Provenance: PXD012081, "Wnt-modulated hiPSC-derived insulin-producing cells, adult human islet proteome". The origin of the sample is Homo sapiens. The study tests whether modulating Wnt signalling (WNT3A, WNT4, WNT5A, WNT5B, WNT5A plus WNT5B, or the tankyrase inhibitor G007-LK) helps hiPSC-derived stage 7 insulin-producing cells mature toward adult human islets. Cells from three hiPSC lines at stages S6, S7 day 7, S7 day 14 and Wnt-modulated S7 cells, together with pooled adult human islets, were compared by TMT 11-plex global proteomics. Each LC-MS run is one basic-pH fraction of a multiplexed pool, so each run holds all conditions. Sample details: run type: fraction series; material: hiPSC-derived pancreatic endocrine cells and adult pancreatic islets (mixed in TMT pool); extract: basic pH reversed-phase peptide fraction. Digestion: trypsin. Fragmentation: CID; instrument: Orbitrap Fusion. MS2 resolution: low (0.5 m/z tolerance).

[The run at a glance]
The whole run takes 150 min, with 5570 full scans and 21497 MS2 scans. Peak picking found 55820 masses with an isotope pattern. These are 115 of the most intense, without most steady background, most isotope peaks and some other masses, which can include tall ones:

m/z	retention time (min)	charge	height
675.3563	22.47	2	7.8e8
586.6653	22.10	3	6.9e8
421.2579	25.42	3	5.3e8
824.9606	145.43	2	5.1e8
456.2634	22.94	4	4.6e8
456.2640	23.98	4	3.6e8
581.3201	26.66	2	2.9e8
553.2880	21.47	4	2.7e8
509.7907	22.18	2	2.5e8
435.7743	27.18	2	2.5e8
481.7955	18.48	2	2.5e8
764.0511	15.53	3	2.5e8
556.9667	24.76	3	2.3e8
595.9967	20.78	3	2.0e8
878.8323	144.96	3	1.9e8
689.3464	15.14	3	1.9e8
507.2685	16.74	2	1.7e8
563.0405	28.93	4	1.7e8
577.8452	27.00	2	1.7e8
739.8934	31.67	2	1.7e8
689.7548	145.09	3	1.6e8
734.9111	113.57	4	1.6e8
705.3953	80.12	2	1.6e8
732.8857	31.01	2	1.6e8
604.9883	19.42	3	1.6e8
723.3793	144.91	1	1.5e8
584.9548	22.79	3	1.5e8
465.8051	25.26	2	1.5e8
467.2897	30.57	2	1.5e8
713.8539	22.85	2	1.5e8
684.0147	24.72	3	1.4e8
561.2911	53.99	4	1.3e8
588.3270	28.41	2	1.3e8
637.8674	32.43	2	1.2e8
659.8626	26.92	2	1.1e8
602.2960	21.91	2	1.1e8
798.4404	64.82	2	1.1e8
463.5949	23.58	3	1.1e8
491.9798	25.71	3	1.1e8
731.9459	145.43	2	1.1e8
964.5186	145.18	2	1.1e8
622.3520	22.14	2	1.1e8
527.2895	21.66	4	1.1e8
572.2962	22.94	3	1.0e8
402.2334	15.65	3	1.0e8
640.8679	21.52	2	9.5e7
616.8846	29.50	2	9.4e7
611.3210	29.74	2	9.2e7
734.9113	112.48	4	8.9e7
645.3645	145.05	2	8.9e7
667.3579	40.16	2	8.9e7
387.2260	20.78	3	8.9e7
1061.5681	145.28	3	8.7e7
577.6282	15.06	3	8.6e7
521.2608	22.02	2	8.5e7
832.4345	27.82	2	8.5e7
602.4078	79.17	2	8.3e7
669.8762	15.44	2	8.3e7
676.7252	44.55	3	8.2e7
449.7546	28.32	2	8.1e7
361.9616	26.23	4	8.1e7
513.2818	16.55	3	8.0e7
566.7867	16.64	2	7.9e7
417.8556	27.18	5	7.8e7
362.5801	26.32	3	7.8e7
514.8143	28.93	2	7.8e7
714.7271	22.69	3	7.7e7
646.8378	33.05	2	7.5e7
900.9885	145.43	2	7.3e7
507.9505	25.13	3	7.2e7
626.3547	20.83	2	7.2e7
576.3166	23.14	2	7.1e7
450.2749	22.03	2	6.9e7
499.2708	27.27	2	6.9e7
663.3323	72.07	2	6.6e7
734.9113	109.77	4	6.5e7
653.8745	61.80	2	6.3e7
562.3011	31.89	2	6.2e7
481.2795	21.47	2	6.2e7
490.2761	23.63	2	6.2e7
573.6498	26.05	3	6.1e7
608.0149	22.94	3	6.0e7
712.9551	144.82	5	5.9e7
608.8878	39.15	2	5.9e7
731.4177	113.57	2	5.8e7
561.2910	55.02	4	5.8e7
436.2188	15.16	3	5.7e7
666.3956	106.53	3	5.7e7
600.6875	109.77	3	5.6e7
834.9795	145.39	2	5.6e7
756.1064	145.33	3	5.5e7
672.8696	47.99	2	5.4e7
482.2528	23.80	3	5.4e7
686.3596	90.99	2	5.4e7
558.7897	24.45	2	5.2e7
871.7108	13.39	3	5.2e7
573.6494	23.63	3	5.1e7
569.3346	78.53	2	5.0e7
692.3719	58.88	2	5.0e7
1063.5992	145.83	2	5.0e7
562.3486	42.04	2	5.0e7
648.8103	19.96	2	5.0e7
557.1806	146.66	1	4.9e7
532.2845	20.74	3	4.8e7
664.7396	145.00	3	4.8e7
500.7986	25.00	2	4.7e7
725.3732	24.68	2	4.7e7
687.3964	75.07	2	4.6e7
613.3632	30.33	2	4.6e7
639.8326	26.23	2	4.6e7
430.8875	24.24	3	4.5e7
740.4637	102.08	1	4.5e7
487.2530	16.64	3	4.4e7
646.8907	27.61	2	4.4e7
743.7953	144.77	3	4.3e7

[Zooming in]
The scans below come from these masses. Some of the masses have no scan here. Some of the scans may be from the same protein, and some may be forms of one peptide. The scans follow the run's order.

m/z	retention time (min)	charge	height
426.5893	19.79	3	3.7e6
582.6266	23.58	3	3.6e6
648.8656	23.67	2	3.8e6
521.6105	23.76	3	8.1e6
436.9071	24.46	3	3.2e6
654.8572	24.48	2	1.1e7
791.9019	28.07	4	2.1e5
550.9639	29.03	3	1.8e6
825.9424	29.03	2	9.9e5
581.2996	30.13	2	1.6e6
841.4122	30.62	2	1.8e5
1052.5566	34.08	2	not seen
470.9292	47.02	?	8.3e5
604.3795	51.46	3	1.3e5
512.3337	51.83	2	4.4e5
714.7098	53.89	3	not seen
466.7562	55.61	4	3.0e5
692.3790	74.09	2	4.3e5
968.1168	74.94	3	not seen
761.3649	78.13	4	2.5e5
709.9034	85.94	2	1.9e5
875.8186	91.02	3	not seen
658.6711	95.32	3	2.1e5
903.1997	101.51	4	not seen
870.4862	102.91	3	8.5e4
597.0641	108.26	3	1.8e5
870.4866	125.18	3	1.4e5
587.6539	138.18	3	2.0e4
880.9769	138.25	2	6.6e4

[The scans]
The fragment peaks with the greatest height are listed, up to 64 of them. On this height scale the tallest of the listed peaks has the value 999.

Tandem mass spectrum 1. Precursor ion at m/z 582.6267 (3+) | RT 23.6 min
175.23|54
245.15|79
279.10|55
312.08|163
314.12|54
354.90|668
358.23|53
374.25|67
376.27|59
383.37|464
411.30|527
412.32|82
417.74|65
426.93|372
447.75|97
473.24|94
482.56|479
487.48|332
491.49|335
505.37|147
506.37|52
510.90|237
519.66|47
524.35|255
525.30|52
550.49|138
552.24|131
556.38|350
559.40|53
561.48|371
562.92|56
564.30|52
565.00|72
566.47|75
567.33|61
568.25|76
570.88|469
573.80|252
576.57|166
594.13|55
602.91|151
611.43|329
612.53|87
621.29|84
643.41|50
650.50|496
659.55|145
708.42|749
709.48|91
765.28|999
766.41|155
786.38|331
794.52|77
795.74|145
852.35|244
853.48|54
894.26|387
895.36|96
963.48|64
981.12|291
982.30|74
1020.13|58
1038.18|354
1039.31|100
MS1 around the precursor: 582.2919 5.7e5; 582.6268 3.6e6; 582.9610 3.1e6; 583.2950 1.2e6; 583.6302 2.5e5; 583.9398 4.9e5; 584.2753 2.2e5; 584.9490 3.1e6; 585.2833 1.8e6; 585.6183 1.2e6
Identified fragments: 175.23: y1 | 312.08: y2 | 354.90: y6^2+ | 358.23: b1 | 383.37: y7^2+ | 411.30: y3 | 412.32: y3 iso1 | 417.74: y8-H2O^2+ | 426.93: y8^2+ | 447.75: b5^2+ | 491.49: y9^2+ or b6^2+ | 510.90: b7-H2O^2+ | 519.66: b7^2+ | 524.35: y4 | 525.30: y4 iso1 | 559.40: b8-H2O^2+ | 568.25: b8^2+ | 576.57: precursor-H2O^3+ | 602.91: b9-H2O^2+ | 611.43: y5 | 612.53: y5 iso1 | 621.29: y11-H2O^2+ | 650.50: b3 | 708.42: y6 | 709.48: y6 iso1 | 765.28: b4 or y7 | 786.38: b12^2+ | 852.35: y8 | 853.48: y8 iso1 | 894.26: b5 | 895.36: b5 iso1 | 1038.18: b7 | 1039.31: b7 iso1
Likeliest peptide: [TMT6plex]-QEYDESGPSIVHR - 99%
Source protein: Actin, cytoplasmic 2 (ACTG1, P63261) (or a close relative)

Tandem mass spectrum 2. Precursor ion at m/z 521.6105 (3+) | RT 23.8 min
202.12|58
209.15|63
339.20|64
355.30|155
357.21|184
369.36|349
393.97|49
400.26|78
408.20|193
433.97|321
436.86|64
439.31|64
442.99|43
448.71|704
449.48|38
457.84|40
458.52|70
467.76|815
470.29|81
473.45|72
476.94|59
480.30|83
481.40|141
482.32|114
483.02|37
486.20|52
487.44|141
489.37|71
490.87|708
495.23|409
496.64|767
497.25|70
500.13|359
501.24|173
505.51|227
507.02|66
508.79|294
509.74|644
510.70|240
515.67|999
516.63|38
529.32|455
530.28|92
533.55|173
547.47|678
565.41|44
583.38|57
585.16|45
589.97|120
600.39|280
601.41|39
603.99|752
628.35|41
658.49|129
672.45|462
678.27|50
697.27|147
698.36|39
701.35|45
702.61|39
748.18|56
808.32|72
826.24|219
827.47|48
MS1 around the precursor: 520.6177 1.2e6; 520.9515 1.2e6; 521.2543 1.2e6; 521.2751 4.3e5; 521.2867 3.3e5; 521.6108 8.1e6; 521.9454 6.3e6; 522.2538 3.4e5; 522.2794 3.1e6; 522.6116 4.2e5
Identified fragments: 202.12: y3-H2O | 339.20: y4-H2O | 357.21: y4 | 369.36: b5^2+ | 400.26: b2 | 433.97: b6^2+ | 448.71: b10^3+ | 467.76: b11^3+ | 470.29: y5 | 490.87: b7^2+ | 496.64: b12^3+ | 508.79: y10-H2O^2+ | 515.67: precursor-H2O^3+ | 529.32: b3 | 530.28: b3 iso1 | 547.47: b8^2+ | 583.38: y6 | 600.39: b4 | 601.41: b4 iso1 | 603.99: b9^2+ | 672.45: b10^2+ | 697.27: y7 | 698.36: y7 iso1 | 826.24: y8
Likeliest peptide: [TMT6plex]-VAEAHENIIHGSG - 99%
Source protein: Quinone oxidoreductase (CRYZ, Q08257)

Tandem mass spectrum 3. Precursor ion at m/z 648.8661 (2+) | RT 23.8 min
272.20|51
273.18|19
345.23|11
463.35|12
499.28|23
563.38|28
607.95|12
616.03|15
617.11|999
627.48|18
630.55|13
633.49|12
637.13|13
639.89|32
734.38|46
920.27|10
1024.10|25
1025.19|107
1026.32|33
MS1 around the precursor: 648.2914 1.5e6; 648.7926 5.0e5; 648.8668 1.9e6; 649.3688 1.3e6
Identified fragments: 463.35: y2 | 563.38: b3 | 639.89: precursor-H2O^2+ | 734.38: y5
Likeliest peptide: [TMT6plex]-M[Oxidation]ADSLASK[TMT6plex] - 90%
Source protein: BET1-like protein (BET1L, Q9NYM9)

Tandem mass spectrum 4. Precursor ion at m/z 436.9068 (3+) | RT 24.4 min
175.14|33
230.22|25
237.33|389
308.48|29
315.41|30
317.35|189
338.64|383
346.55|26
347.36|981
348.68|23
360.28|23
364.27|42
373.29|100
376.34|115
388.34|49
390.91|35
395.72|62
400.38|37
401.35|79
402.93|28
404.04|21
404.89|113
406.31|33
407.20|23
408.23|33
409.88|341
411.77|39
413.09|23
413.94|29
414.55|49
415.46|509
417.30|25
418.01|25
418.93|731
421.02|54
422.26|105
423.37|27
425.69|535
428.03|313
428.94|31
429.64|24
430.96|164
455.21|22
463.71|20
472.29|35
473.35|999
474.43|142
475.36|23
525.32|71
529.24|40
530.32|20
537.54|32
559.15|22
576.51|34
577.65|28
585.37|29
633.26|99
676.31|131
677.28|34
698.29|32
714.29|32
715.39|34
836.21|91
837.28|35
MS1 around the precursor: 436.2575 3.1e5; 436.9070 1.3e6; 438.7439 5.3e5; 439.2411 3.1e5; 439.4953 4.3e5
Identified fragments: 237.33: y2^2+ | 317.35: y3^2+ | 338.64: b4^2+ | 376.34: y1 | 409.88: b5-H2O^2+ | 418.93: b5^2+ | 430.96: precursor-H2O^3+ | 473.35: y2 | 474.43: y2 iso1 | 529.24: b3 | 633.26: y3 | 676.31: b4 | 677.28: b4 iso1 | 836.21: b5 | 837.28: b5 iso1
Likeliest peptide: [TMT6plex]-AIDM[Oxidation]C[Carbamidomethyl]PK[TMT6plex] - 95%
Source protein: DnaJ homolog subfamily C member 7 (DNAJC7, Q99615)

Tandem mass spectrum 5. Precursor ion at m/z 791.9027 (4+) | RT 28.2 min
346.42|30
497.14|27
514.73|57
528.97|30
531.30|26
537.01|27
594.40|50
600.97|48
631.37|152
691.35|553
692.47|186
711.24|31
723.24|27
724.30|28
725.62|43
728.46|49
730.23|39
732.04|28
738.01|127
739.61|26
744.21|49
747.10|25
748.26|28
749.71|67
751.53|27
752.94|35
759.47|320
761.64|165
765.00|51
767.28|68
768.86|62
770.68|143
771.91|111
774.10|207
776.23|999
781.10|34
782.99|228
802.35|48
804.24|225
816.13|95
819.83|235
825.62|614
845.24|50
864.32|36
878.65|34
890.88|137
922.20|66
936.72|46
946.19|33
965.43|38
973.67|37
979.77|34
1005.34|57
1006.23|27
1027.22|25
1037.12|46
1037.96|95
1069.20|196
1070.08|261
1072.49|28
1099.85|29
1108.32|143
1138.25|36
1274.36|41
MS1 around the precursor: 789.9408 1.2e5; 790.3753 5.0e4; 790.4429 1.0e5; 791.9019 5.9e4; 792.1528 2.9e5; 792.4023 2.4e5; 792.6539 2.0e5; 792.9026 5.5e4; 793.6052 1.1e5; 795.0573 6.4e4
Identified fragments: 631.37: y18^3+ | 691.35: y6 | 692.47: y6 iso1 | 759.47: b21^3+ | 782.99: b22^3+ | 804.24: b14-H2O^2+ | 819.83: y7 or y16^2+ | 825.62: b23^3+ | 890.88: y8
Likeliest peptide: [TMT6plex]-QGPAM[Oxidation]DGTAAEPRPGAGSLQHAQPPPQPR - 99%
Source protein: 3-phosphoinositide-dependent protein kinase 1 (PDPK1, O15530) (or a close relative)

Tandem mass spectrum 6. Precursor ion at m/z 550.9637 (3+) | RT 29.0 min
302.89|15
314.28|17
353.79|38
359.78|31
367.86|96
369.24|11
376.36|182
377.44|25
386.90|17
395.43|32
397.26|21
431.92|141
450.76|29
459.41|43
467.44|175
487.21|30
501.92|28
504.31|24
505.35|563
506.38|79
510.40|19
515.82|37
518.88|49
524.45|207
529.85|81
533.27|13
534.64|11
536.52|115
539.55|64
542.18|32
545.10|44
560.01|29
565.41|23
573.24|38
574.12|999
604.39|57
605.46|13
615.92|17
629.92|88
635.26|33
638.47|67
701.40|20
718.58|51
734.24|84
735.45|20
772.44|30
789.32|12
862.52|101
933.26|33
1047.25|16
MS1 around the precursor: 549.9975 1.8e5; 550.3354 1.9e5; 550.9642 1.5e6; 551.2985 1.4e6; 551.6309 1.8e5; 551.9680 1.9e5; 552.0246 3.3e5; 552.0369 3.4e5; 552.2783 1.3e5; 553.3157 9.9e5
Identified fragments: 359.78: y4^2+ | 367.86: b4^2+ | 376.36: y1 | 377.44: y1 iso1 | 395.43: y5^2+ | 431.92: b5^2+ | 459.41: y6^2+ | 467.44: b6^2+ | 505.35: y2 | 524.45: b7^2+ | 545.10: precursor-H2O^3+ | 574.12: b8^2+ | 604.39: y3 | 605.46: y3 iso1 | 635.26: b3 | 718.58: y4 | 734.24: b4 | 772.44: y5-NH3 | 862.52: b5
Likeliest peptide: [TMT6plex]-EM[Oxidation]EVQANVEK[TMT6plex] - 99%
Source protein: Plexin-A1 (PLXNA1, Q9UIW2)

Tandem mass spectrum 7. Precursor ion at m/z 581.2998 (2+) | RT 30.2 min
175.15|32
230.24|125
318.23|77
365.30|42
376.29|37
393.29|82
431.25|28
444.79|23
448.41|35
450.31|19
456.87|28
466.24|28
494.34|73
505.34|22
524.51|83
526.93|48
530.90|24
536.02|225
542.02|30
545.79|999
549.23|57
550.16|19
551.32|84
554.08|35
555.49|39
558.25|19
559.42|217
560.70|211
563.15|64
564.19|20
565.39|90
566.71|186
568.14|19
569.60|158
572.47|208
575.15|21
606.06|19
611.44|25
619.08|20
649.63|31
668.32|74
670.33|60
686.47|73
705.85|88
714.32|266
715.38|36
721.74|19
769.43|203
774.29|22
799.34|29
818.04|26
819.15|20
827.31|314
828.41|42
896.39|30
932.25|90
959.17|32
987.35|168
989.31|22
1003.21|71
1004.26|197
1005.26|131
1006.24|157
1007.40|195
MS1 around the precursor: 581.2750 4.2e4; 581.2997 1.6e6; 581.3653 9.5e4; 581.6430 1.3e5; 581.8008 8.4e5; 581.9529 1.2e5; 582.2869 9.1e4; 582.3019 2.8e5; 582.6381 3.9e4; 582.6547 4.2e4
Identified fragments: 175.15: y1 | 318.23: y2-NH3 | 365.30: a1 | 393.29: b1 | 431.25: y3-NH3 | 448.41: y3 | 466.24: a2 | 494.34: b2 | 551.32: b3 | 572.47: precursor-H2O^2+ | 611.44: y4 | 668.32: y5 | 714.32: b4 | 715.38: b4 iso1 | 769.43: y6 | 827.31: b5 | 828.41: b5 iso1 | 987.35: b6
Likeliest peptide: [TMT6plex]-YTGYLC[Carbamidomethyl]R - 99%
Source protein: PAX-interacting protein 1 (PAXIP1, Q6ZW49)

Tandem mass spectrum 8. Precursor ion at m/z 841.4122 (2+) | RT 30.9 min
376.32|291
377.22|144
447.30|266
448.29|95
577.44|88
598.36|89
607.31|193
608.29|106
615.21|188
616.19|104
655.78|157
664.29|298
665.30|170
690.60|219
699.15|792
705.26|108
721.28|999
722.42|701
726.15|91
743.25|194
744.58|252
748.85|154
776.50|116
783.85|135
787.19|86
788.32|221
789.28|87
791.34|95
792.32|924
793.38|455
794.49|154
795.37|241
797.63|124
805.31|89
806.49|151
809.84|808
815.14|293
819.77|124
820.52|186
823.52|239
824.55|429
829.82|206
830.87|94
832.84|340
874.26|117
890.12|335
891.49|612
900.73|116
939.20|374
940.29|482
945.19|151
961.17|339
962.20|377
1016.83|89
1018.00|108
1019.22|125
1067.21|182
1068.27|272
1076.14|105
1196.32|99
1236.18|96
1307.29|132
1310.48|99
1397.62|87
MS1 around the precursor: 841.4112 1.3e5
Identified fragments: 376.32: y1 | 447.30: y2 | 448.29: y2 iso1 | 598.36: y9^2+ or b6-NH3 | 607.31: y3 | 615.21: b6 | 664.29: y4 | 665.30: y4 iso1 | 699.15: y11^2+ | 721.28: y5 | 726.15: b7-NH3 | 743.25: b7 | 792.32: y6 | 793.38: y6 iso1 | 890.12: b8 | 939.20: y7 | 961.17: b9
Likeliest peptide: [Acetyl]-GSVSNQQFAGGC[Carbamidomethyl]AK[TMT6plex] - 99%
Source protein: Protein lin-28 homolog A (LIN28A, Q9H9Z2)

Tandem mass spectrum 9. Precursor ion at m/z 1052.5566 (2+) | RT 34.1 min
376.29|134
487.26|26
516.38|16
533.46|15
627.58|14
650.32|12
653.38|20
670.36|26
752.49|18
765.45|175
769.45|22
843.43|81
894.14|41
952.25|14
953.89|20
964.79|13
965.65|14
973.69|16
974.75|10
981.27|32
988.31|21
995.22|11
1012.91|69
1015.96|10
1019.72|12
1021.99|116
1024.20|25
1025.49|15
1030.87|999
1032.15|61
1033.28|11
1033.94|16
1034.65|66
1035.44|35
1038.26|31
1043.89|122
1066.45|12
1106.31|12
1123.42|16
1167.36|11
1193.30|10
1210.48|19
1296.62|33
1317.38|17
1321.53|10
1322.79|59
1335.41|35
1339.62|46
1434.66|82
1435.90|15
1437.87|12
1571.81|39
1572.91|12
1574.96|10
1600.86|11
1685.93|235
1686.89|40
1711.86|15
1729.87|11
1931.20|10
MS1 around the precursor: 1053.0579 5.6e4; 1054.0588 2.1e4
Against scan 1, this peptide measures about 358.24 Da heavier. The peaks in common include scan 1's b5 and b7. Moved by the same mass: scan 1's y2 to 670.36 (y3 here), y3 to 769.45 (y4 here).
Identified fragments: 376.29: y1 | 487.26: b2 | 653.38: y3-NH3 | 670.36: y3 | 765.45: b4 | 769.45: y4 | 894.14: b5 | 981.27: b6 | 1038.26: b7 | 1322.79: y10-NH3 | 1335.41: b10 | 1339.62: y10 | 1434.66: b11 | 1571.81: b12 | 1572.91: b12 iso1
Likeliest peptide: [TMT6plex]-QEYDESGPSIVHR[Deamidated]K[TMT6plex] - 90%
Source protein: Actin, cytoplasmic 2 (ACTG1, P63261) (or a close relative)

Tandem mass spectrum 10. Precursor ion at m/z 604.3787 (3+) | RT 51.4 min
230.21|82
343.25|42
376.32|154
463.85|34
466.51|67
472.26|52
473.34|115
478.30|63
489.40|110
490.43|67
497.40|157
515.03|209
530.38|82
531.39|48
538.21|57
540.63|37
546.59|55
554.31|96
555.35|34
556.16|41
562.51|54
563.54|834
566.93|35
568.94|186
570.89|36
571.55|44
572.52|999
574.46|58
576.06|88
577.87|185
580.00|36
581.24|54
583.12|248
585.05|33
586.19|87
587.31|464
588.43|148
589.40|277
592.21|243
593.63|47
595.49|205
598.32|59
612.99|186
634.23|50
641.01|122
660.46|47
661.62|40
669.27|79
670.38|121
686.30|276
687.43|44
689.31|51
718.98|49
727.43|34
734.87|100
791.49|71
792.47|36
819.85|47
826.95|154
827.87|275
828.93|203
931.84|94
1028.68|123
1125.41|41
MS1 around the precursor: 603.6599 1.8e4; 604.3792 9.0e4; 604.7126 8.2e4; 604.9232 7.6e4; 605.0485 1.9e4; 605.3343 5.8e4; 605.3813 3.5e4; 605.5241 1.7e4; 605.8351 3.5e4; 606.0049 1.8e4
Identified fragments: 343.25: b1 | 376.32: y1 | 466.51: y4^2+ | 472.26: b2 | 489.40: b7^2+ | 515.03: y5^2+ | 554.31: y6-H2O^2+ | 563.54: y6^2+ | 587.31: b3 | 588.43: b3 iso1 | 612.99: y7^2+ | 670.38: y8^2+ | 686.30: b4 | 687.43: b4 iso1 | 734.87: y9^2+ | 931.84: y4 | 1028.68: y5
Likeliest peptide: [TMT6plex]-IEDVPPPTK[TMT6plex]K[TMT6plex] - 99%
Source protein: PAX-interacting protein 1 (PAXIP1, Q6ZW49)

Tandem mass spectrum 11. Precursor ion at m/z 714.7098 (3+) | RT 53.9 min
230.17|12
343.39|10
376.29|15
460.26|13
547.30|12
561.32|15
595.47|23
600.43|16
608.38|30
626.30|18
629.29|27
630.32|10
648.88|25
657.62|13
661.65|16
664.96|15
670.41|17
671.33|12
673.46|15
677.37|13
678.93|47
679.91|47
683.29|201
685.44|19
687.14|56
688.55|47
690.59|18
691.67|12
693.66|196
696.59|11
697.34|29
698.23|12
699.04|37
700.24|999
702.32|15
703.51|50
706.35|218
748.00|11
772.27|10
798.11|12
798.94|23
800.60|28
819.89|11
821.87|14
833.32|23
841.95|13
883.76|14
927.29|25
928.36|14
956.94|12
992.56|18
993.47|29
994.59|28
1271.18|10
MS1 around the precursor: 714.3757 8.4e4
Identified fragments: 687.14: y13^2+ | 927.29: y9 | 928.36: y9 iso1
Likeliest peptide: [TMT6plex]-AAEVVASAMRPGPESPSTR - 90%
Source protein: Isoform 2 of AP-4 complex accessory subunit Tepsin (TEPSIN, Q96N21-2)

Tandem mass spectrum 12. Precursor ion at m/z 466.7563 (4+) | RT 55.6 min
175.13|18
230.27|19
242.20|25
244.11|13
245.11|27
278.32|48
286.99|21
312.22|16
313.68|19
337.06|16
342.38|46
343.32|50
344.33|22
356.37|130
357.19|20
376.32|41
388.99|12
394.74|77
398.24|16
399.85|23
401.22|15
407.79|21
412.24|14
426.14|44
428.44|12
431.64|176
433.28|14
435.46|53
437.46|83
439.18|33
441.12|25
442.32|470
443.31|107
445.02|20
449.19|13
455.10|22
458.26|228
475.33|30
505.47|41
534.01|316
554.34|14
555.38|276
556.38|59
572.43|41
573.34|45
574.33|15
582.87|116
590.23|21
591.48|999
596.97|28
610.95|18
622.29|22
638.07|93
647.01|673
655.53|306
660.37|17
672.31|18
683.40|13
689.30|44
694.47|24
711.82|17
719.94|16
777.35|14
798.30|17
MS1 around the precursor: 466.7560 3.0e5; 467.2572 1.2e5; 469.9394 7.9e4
Identified fragments: 343.32: b1 | 356.37: y9^3+ | 426.14: y3 | 437.46: y11^3+ | 442.32: b2 | 443.31: b2 iso1 | 505.47: y8^2+ | 534.01: y9^2+ | 555.38: b3 | 556.38: b3 iso1 | 573.34: y4 | 574.33: y4 iso1 | 591.48: y10^2+ | 596.97: b9^2+ | 655.53: y11^2+
Likeliest peptide: [TMT6plex]-IVLQN[Deamidated]GAHEVFNHR - 98%
Source protein: Quinone oxidoreductase (CRYZ, Q08257)

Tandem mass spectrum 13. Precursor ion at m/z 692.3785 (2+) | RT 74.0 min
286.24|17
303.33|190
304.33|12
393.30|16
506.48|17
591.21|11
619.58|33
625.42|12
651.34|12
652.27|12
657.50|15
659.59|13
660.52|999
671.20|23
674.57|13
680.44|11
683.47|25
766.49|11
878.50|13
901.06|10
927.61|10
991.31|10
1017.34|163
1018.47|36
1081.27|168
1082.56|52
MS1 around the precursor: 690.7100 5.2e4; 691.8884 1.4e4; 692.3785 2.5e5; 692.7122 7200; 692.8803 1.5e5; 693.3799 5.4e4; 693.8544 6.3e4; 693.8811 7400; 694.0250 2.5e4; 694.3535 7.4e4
Identified fragments: 303.33: y2 | 619.58: b3 | 683.47: precursor-H2O^2+
Likeliest peptide: [TMT6plex]-YLLM[Oxidation]SIDQR - 99%
Source protein: Small ribosomal subunit protein uS15m (MRPS15, P82914)

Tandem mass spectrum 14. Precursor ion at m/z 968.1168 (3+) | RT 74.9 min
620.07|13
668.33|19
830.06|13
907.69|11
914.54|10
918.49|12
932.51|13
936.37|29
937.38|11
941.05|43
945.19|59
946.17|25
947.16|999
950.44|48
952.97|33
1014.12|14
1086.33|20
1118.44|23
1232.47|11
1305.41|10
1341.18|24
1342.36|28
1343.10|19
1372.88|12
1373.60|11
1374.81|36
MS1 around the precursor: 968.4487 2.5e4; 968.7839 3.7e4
Identified fragments: 945.19: y13^2+ | 1118.44: b16^2+
Likeliest peptide: [TMT6plex]-AQC[Carbamidomethyl]YM[Oxidation]DTEQYEEAVRDYEK[TMT6plex] - 90%
Source protein: DnaJ homolog subfamily C member 7 (DNAJC7, Q99615)

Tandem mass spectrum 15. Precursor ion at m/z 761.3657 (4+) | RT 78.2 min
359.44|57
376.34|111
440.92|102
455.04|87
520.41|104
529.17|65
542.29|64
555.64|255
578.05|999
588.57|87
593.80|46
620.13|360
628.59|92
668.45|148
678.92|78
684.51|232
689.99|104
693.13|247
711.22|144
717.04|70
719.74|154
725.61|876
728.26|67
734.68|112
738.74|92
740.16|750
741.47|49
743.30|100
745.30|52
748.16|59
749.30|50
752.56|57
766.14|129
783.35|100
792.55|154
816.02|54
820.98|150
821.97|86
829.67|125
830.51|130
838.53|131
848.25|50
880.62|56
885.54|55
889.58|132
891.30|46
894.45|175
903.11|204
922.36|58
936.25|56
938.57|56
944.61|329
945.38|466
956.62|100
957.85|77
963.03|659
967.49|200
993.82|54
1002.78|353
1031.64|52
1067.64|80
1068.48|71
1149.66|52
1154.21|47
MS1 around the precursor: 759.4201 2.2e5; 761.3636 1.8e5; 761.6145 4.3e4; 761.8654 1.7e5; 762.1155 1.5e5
Identified fragments: 376.34: y1 | 455.04: b5^2+ | 520.41: b6^2+ | 555.64: y7^2+ | 578.05: b7^2+ | 620.13: y8^2+ | 628.59: b8^2+ | 668.45: y3 | 684.51: y9^2+ | 693.13: b9^2+ | 745.30: b4 | 766.14: y10^2+ | 783.35: y4 | 792.55: b17^3+ | 820.98: y11-H2O^2+ | 838.53: b11^2+ | 903.11: b12^2+ | 945.38: y13^2+ | 967.49: b13^2+ | 1002.78: y14^2+ or b14^2+ | 1149.66: y16^2+
Likeliest peptide: [TMT6plex]-RAQC[Carbamidomethyl]YMDTEQYEEAVRDYEK[TMT6plex] - 99%
Source protein: DnaJ homolog subfamily C member 7 (DNAJC7, Q99615)

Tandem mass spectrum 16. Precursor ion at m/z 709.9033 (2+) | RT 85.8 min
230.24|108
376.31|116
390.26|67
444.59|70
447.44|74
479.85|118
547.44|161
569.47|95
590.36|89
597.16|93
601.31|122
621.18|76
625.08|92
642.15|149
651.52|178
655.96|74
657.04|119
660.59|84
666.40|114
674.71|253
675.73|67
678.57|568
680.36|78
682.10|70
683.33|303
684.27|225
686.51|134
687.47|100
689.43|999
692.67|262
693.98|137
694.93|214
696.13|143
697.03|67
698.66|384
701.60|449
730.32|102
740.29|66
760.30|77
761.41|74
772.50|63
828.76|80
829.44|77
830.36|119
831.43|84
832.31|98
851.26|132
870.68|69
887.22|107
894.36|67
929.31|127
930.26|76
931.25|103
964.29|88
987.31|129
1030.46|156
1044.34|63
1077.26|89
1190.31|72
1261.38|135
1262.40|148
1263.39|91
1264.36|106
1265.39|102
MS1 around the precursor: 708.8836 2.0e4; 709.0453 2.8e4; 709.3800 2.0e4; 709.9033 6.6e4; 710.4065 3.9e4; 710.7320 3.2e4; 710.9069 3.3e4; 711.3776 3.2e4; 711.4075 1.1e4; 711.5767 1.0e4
Identified fragments: 376.31: y4 | 390.26: b1 | 590.36: b3 | 689.43: b4 | 730.32: y8 | 760.30: b5 | 829.44: y9
Likeliest peptide: [TMT6plex]-C[Carbamidomethyl]TVVAAVLGSGR - 99%
Source protein: NLR family member X1 (NLRX1, Q86UT6)

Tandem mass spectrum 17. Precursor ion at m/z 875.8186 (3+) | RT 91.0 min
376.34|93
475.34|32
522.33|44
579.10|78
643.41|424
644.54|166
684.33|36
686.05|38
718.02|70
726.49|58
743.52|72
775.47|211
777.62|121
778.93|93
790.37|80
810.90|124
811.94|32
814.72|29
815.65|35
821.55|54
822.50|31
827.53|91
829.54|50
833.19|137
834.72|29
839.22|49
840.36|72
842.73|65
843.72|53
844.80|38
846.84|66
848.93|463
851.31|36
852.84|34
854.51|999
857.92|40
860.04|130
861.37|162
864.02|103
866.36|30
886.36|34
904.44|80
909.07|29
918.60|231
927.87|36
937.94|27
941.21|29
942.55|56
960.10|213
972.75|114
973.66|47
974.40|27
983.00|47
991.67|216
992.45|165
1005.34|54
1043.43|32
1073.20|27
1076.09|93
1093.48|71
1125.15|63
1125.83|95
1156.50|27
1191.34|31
Identified fragments: 376.34: y1 | 475.34: y2 | 643.41: y4 | 718.02: b9^2+ | 775.47: b10^2+ | 790.37: y5 | 810.90: b11^2+ | 861.37: b12^2+ | 904.44: y6 | 918.60: b13^2+ or y15-H2O^2+ | 942.55: b5 | 991.67: y16^2+ | 1076.09: b16^2+ | 1125.83: b17^2+
Likeliest peptide: [TMT6plex]-K[TMT6plex]GQAVTLMM[Oxidation]DATNM[Oxidation]PAVK[TMT6plex] - 55%; or [TMT6plex]-K[TMT6plex]GQAVTLM[Oxidation]MDATNM[Oxidation]PAVK[TMT6plex] - 45%
Source protein: Squalene synthase (FDFT1, P37268)

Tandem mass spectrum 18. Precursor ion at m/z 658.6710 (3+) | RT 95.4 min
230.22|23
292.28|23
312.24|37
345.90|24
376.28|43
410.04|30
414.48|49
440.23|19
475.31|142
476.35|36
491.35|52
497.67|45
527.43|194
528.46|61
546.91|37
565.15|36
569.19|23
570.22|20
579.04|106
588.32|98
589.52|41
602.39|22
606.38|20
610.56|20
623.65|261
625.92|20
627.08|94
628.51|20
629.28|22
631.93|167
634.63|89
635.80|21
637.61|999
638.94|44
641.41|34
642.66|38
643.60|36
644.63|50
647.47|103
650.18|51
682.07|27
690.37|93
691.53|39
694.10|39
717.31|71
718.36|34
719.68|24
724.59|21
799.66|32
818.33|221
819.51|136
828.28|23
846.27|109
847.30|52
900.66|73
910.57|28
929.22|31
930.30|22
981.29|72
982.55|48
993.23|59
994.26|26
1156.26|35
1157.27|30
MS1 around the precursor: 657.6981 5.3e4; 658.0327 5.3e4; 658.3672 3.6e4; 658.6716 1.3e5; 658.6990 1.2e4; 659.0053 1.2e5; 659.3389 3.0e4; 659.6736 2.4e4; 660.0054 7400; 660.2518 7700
Identified fragments: 312.24: y2 | 475.31: y3 | 476.35: y3 iso1 | 491.35: b6^2+ | 527.43: b3 | 528.46: b3 iso1 | 579.04: y8^2+ | 588.32: y4 | 629.28: b8^2+ | 642.66: y9^2+ | 690.37: b4 | 691.53: b4 iso1 | 717.31: y5 | 718.36: y5 iso1 | 818.33: b5 | 819.51: b5 iso1 | 846.27: y6 | 847.30: y6 iso1
Likeliest peptide: [TMT6plex]-AIIYQYM[Oxidation]EEIYHR - 99%
Source protein: Squalene synthase (FDFT1, P37268)

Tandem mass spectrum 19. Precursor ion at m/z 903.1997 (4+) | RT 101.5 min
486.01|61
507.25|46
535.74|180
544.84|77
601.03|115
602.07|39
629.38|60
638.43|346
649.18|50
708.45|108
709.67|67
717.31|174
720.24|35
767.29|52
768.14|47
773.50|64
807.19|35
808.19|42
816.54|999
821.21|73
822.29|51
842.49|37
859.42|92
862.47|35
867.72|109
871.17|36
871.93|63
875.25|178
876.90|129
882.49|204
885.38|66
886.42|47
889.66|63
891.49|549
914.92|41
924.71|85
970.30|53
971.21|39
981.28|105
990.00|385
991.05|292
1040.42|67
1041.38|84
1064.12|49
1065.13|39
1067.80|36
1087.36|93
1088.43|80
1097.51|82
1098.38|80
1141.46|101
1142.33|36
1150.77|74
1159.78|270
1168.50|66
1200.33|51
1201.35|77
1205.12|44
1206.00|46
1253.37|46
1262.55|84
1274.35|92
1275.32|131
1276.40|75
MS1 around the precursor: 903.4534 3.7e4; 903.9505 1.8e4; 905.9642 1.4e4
Identified fragments: 601.03: b10^2+ | 649.18: y5 | 708.45: b12^2+ | 720.24: y6 | 990.00: y18^2+ | 1040.42: y19^2+ | 1087.36: b9 | 1088.43: b9 iso1 | 1097.51: y20^2+ | 1141.46: y21^2+ | 1205.12: y22^2+ | 1274.35: y11
Likeliest peptide: [TMT6plex]-APVSSTESVIQSNTPTPPPSQPLNETAEEESR at M+1 - 65%; or [TMT6plex]-APVSSTESVIQSNTPTPPPSQPLN[Deamidated]ETAEEESR - 15%; or something unlisted - 20%
Source protein: Echinoderm microtubule-associated protein-like 4 (EML4, Q9HC35), if the peptide is right

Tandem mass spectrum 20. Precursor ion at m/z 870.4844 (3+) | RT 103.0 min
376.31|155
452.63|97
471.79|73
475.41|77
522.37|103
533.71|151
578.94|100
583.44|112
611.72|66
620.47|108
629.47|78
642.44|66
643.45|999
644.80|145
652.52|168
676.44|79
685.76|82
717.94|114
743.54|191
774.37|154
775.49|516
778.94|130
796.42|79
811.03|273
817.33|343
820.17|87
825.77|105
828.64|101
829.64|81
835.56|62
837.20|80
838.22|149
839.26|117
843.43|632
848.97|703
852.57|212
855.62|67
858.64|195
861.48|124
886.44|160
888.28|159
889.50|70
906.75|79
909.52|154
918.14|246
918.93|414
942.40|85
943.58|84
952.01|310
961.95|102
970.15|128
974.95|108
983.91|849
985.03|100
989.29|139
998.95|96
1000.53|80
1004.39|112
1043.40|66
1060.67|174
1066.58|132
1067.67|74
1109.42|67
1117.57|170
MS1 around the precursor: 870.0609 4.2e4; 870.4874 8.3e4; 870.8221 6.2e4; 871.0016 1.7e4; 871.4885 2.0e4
Identified fragments: 376.31: y1 | 471.79: b5^2+ | 475.41: y2 | 522.37: b6^2+ | 578.94: b7^2+ | 643.45: y4 | 652.52: b8^2+ | 717.94: b9^2+ | 774.37: y5 | 775.49: b10^2+ | 811.03: b11^2+ | 843.43: b4 | 852.57: b12-H2O^2+ | 861.48: b12^2+ | 888.28: y6 | 918.93: b13^2+ | 942.40: b5 | 983.91: b14^2+ or y16^2+ | 1060.67: y8 | 1117.57: b17^2+
Likeliest peptide: [TMT6plex]-K[TMT6plex]GQAVTLM[Oxidation]MDATNMPAVK[TMT6plex] - 90%; or [TMT6plex]-K[TMT6plex]GQAVTLMM[Oxidation]DATNMPAVK[TMT6plex] - 10%
Source protein: Squalene synthase (FDFT1, P37268)

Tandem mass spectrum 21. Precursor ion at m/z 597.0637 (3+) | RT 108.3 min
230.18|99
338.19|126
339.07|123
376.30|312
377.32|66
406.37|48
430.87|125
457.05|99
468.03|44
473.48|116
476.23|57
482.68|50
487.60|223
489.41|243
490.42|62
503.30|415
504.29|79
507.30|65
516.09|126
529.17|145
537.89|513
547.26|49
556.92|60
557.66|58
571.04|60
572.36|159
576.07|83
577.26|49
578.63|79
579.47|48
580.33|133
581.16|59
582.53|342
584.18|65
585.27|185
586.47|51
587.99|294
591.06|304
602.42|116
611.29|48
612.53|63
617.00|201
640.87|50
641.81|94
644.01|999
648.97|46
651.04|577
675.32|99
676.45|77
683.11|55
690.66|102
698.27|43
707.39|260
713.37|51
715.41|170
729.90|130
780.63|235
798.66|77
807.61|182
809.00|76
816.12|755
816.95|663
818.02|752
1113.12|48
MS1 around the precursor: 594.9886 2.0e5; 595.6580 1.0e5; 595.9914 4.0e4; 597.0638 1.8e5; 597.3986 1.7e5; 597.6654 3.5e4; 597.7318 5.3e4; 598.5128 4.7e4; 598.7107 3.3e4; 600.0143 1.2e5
Identified fragments: 376.30: y1 | 377.32: y1 iso1 | 430.87: b4^2+ | 487.60: b5^2+ | 489.41: y2 | 490.42: y2 iso1 | 503.30: b3 | 504.29: b3 iso1 | 537.89: b6^2+ | 591.06: precursor-H2O^3+ | 602.42: y3 | 644.01: y7^2+ | 651.04: b8^2+ | 707.39: b9^2+ | 715.41: y4 | 729.90: y9^2+
Likeliest peptide: [TMT6plex]-TGDK[TMT6plex]LTILIK[TMT6plex] - 99%
Source protein: TELO2-interacting protein 1 homolog (TTI1, O43156)

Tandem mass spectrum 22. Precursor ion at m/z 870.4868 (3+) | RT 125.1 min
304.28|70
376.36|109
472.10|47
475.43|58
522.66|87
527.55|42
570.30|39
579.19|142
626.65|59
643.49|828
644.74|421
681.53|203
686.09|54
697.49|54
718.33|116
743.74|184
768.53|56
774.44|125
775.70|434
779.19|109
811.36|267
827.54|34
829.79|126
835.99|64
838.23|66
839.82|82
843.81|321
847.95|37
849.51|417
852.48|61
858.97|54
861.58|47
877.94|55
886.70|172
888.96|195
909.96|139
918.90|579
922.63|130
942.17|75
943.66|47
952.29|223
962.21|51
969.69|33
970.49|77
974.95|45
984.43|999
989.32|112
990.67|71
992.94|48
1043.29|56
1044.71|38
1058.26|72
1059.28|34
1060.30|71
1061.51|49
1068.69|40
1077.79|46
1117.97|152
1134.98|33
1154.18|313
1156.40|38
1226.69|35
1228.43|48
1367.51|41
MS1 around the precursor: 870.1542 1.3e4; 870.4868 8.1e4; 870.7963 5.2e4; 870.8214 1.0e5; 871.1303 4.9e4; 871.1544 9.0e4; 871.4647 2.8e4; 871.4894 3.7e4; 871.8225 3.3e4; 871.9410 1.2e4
The same precursor as scan 20, but 22 min later. The peaks in common include scan 20's b11^2+, b12^2+, b13^2+, b17^2+, y1, y2, y4 and y5.
Identified fragments: 376.36: y1 | 472.10: b5^2+ | 475.43: y2 | 522.66: b6^2+ | 579.19: b7^2+ | 643.49: y4 | 644.74: b2 | 718.33: b9^2+ | 774.44: y5 | 775.70: b10^2+ | 811.36: b11^2+ | 843.81: b4 | 861.58: b12^2+ | 909.96: b13-H2O^2+ or b13-NH3^2+ | 918.90: b13^2+ | 984.43: b14^2+ | 1117.97: b17^2+
Likeliest peptide: [TMT6plex]-K[TMT6plex]GQAVTLM[Oxidation]MDATNMPAVK[TMT6plex] - 50%; or [TMT6plex]-K[TMT6plex]GQAVTLMM[Oxidation]DATNMPAVK[TMT6plex] - 45%
Source protein: Squalene synthase (FDFT1, P37268)

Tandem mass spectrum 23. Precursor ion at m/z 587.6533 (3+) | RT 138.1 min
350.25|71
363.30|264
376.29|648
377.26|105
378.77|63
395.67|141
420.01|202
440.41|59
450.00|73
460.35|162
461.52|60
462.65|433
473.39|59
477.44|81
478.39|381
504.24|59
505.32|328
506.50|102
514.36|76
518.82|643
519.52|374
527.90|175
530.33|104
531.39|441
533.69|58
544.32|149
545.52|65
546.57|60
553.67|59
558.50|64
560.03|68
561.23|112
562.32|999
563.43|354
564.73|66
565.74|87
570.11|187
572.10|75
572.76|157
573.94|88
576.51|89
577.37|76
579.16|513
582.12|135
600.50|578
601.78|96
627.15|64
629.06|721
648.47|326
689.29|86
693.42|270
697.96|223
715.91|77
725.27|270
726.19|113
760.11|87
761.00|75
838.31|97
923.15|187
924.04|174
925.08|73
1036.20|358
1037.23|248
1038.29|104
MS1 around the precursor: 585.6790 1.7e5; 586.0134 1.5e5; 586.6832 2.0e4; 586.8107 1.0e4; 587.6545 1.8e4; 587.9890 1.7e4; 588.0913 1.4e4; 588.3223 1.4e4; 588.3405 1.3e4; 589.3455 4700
Identified fragments: 363.30: y4^2+ | 376.29: y1 | 377.26: y1 iso1 | 420.01: y5^2+ | 462.65: b5^2+ | 505.32: y2 | 506.50: y2 iso1 | 518.82: b6^2+ | 544.32: y3-H2O | 545.52: y3-H2O iso1 | 562.32: y3 | 563.43: y3 iso1 | 600.50: b7^2+ | 629.06: b8^2+ | 693.42: b9^2+ | 725.27: y4 | 726.19: y4 iso1 | 838.31: y5
Likeliest peptide: [TMT6plex]-LC[Carbamidomethyl]AWYLYGEK[TMT6plex] - 99%
Source protein: Malonyl-CoA decarboxylase, mitochondrial (MLYCD, O95822)

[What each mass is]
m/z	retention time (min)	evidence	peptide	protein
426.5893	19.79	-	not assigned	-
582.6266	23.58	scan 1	[TMT6plex]-QEYDESGPSIVHR	ACTG1 (or a close relative)
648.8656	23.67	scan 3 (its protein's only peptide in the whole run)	[TMT6plex]-M[Oxidation]ADSLASK[TMT6plex]	BET1L (rests on one peptide)
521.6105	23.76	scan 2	[TMT6plex]-VAEAHENIIHGSG	CRYZ
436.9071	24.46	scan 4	[TMT6plex]-AIDM[Oxidation]C[Carbamidomethyl]PK[TMT6plex]	DNAJC7
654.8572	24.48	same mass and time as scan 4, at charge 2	[TMT6plex]-AIDM[Oxidation]C[Carbamidomethyl]PK[TMT6plex]	DNAJC7
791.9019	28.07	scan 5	[TMT6plex]-QGPAM[Oxidation]DGTAAEPRPGAGSLQHAQPPPQPR	PDPK1 (or a close relative)
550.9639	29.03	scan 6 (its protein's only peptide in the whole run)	[TMT6plex]-EM[Oxidation]EVQANVEK[TMT6plex]	PLXNA1 (rests on one peptide)
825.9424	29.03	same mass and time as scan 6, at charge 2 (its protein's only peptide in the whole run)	[TMT6plex]-EM[Oxidation]EVQANVEK[TMT6plex]	PLXNA1 (rests on one peptide)
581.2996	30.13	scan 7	[TMT6plex]-YTGYLC[Carbamidomethyl]R	PAXIP1
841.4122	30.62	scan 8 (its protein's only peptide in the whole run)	[Acetyl]-GSVSNQQFAGGC[Carbamidomethyl]AK[TMT6plex]	LIN28A (rests on one peptide)
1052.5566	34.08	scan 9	[TMT6plex]-QEYDESGPSIVHR[Deamidated]K[TMT6plex]	ACTG1 (or a close relative)
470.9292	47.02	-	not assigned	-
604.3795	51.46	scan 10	[TMT6plex]-IEDVPPPTK[TMT6plex]K[TMT6plex]	PAXIP1
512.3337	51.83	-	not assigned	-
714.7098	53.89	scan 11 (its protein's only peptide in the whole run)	[TMT6plex]-AAEVVASAMRPGPESPSTR	TEPSIN (rests on one peptide)
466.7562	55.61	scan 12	[TMT6plex]-IVLQN[Deamidated]GAHEVFNHR	CRYZ
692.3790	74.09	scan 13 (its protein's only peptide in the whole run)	[TMT6plex]-YLLM[Oxidation]SIDQR	MRPS15 (rests on one peptide)
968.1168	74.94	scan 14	[TMT6plex]-AQC[Carbamidomethyl]YM[Oxidation]DTEQYEEAVRDYEK[TMT6plex]	DNAJC7
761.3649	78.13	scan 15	[TMT6plex]-RAQC[Carbamidomethyl]YMDTEQYEEAVRDYEK[TMT6plex]	DNAJC7
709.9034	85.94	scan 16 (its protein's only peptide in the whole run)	[TMT6plex]-C[Carbamidomethyl]TVVAAVLGSGR	NLRX1 (rests on one peptide)
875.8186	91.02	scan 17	[TMT6plex]-K[TMT6plex]GQAVTLMM[Oxidation]DATNM[Oxidation]PAVK[TMT6plex] (site uncertain)	FDFT1
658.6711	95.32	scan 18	[TMT6plex]-AIIYQYM[Oxidation]EEIYHR	FDFT1
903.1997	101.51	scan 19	[TMT6plex]-APVSSTESVIQSNTPTPPPSQPLNETAEEESR at M+1 (uncertain)	EML4, if the peptide is right
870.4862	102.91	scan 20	[TMT6plex]-K[TMT6plex]GQAVTLM[Oxidation]MDATNMPAVK[TMT6plex] (site uncertain)	FDFT1
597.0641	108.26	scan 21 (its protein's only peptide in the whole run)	[TMT6plex]-TGDK[TMT6plex]LTILIK[TMT6plex]	TTI1 (rests on one peptide)
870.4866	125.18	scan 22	[TMT6plex]-K[TMT6plex]GQAVTLM[Oxidation]MDATNMPAVK[TMT6plex] (site uncertain)	FDFT1
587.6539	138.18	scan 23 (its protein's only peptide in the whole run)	[TMT6plex]-LC[Carbamidomethyl]AWYLYGEK[TMT6plex]	MLYCD (rests on one peptide)
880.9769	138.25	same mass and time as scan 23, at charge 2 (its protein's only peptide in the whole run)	[TMT6plex]-LC[Carbamidomethyl]AWYLYGEK[TMT6plex]	MLYCD (rests on one peptide)

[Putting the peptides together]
- Scans 1 and 9: 2 peptides of Actin, cytoplasmic 2 (ACTG1, P63261). These scans cover residues 360-373 of its 375 residues. Each could also come from a close relative.
- Scans 2 and 12: 2 peptides of Quinone oxidoreductase (CRYZ, Q08257). These scans cover residues 188-201 and 308-320 of its 329 residues.
- Scans 4, 14 and 15: 3 peptides of DnaJ homolog subfamily C member 7 (DNAJC7, Q99615). These scans cover residues 54-60 and 334-353 of its 494 residues.
- Scans 7 and 10: 2 peptides of PAX-interacting protein 1 (PAXIP1, Q6ZW49). These scans cover residues 735-741 and 851-860 of its 1069 residues.
- Scans 17, 18, 20 and 22: 2 peptides of Squalene synthase (FDFT1, P37268). These scans cover residues 318-348 of its 417 residues.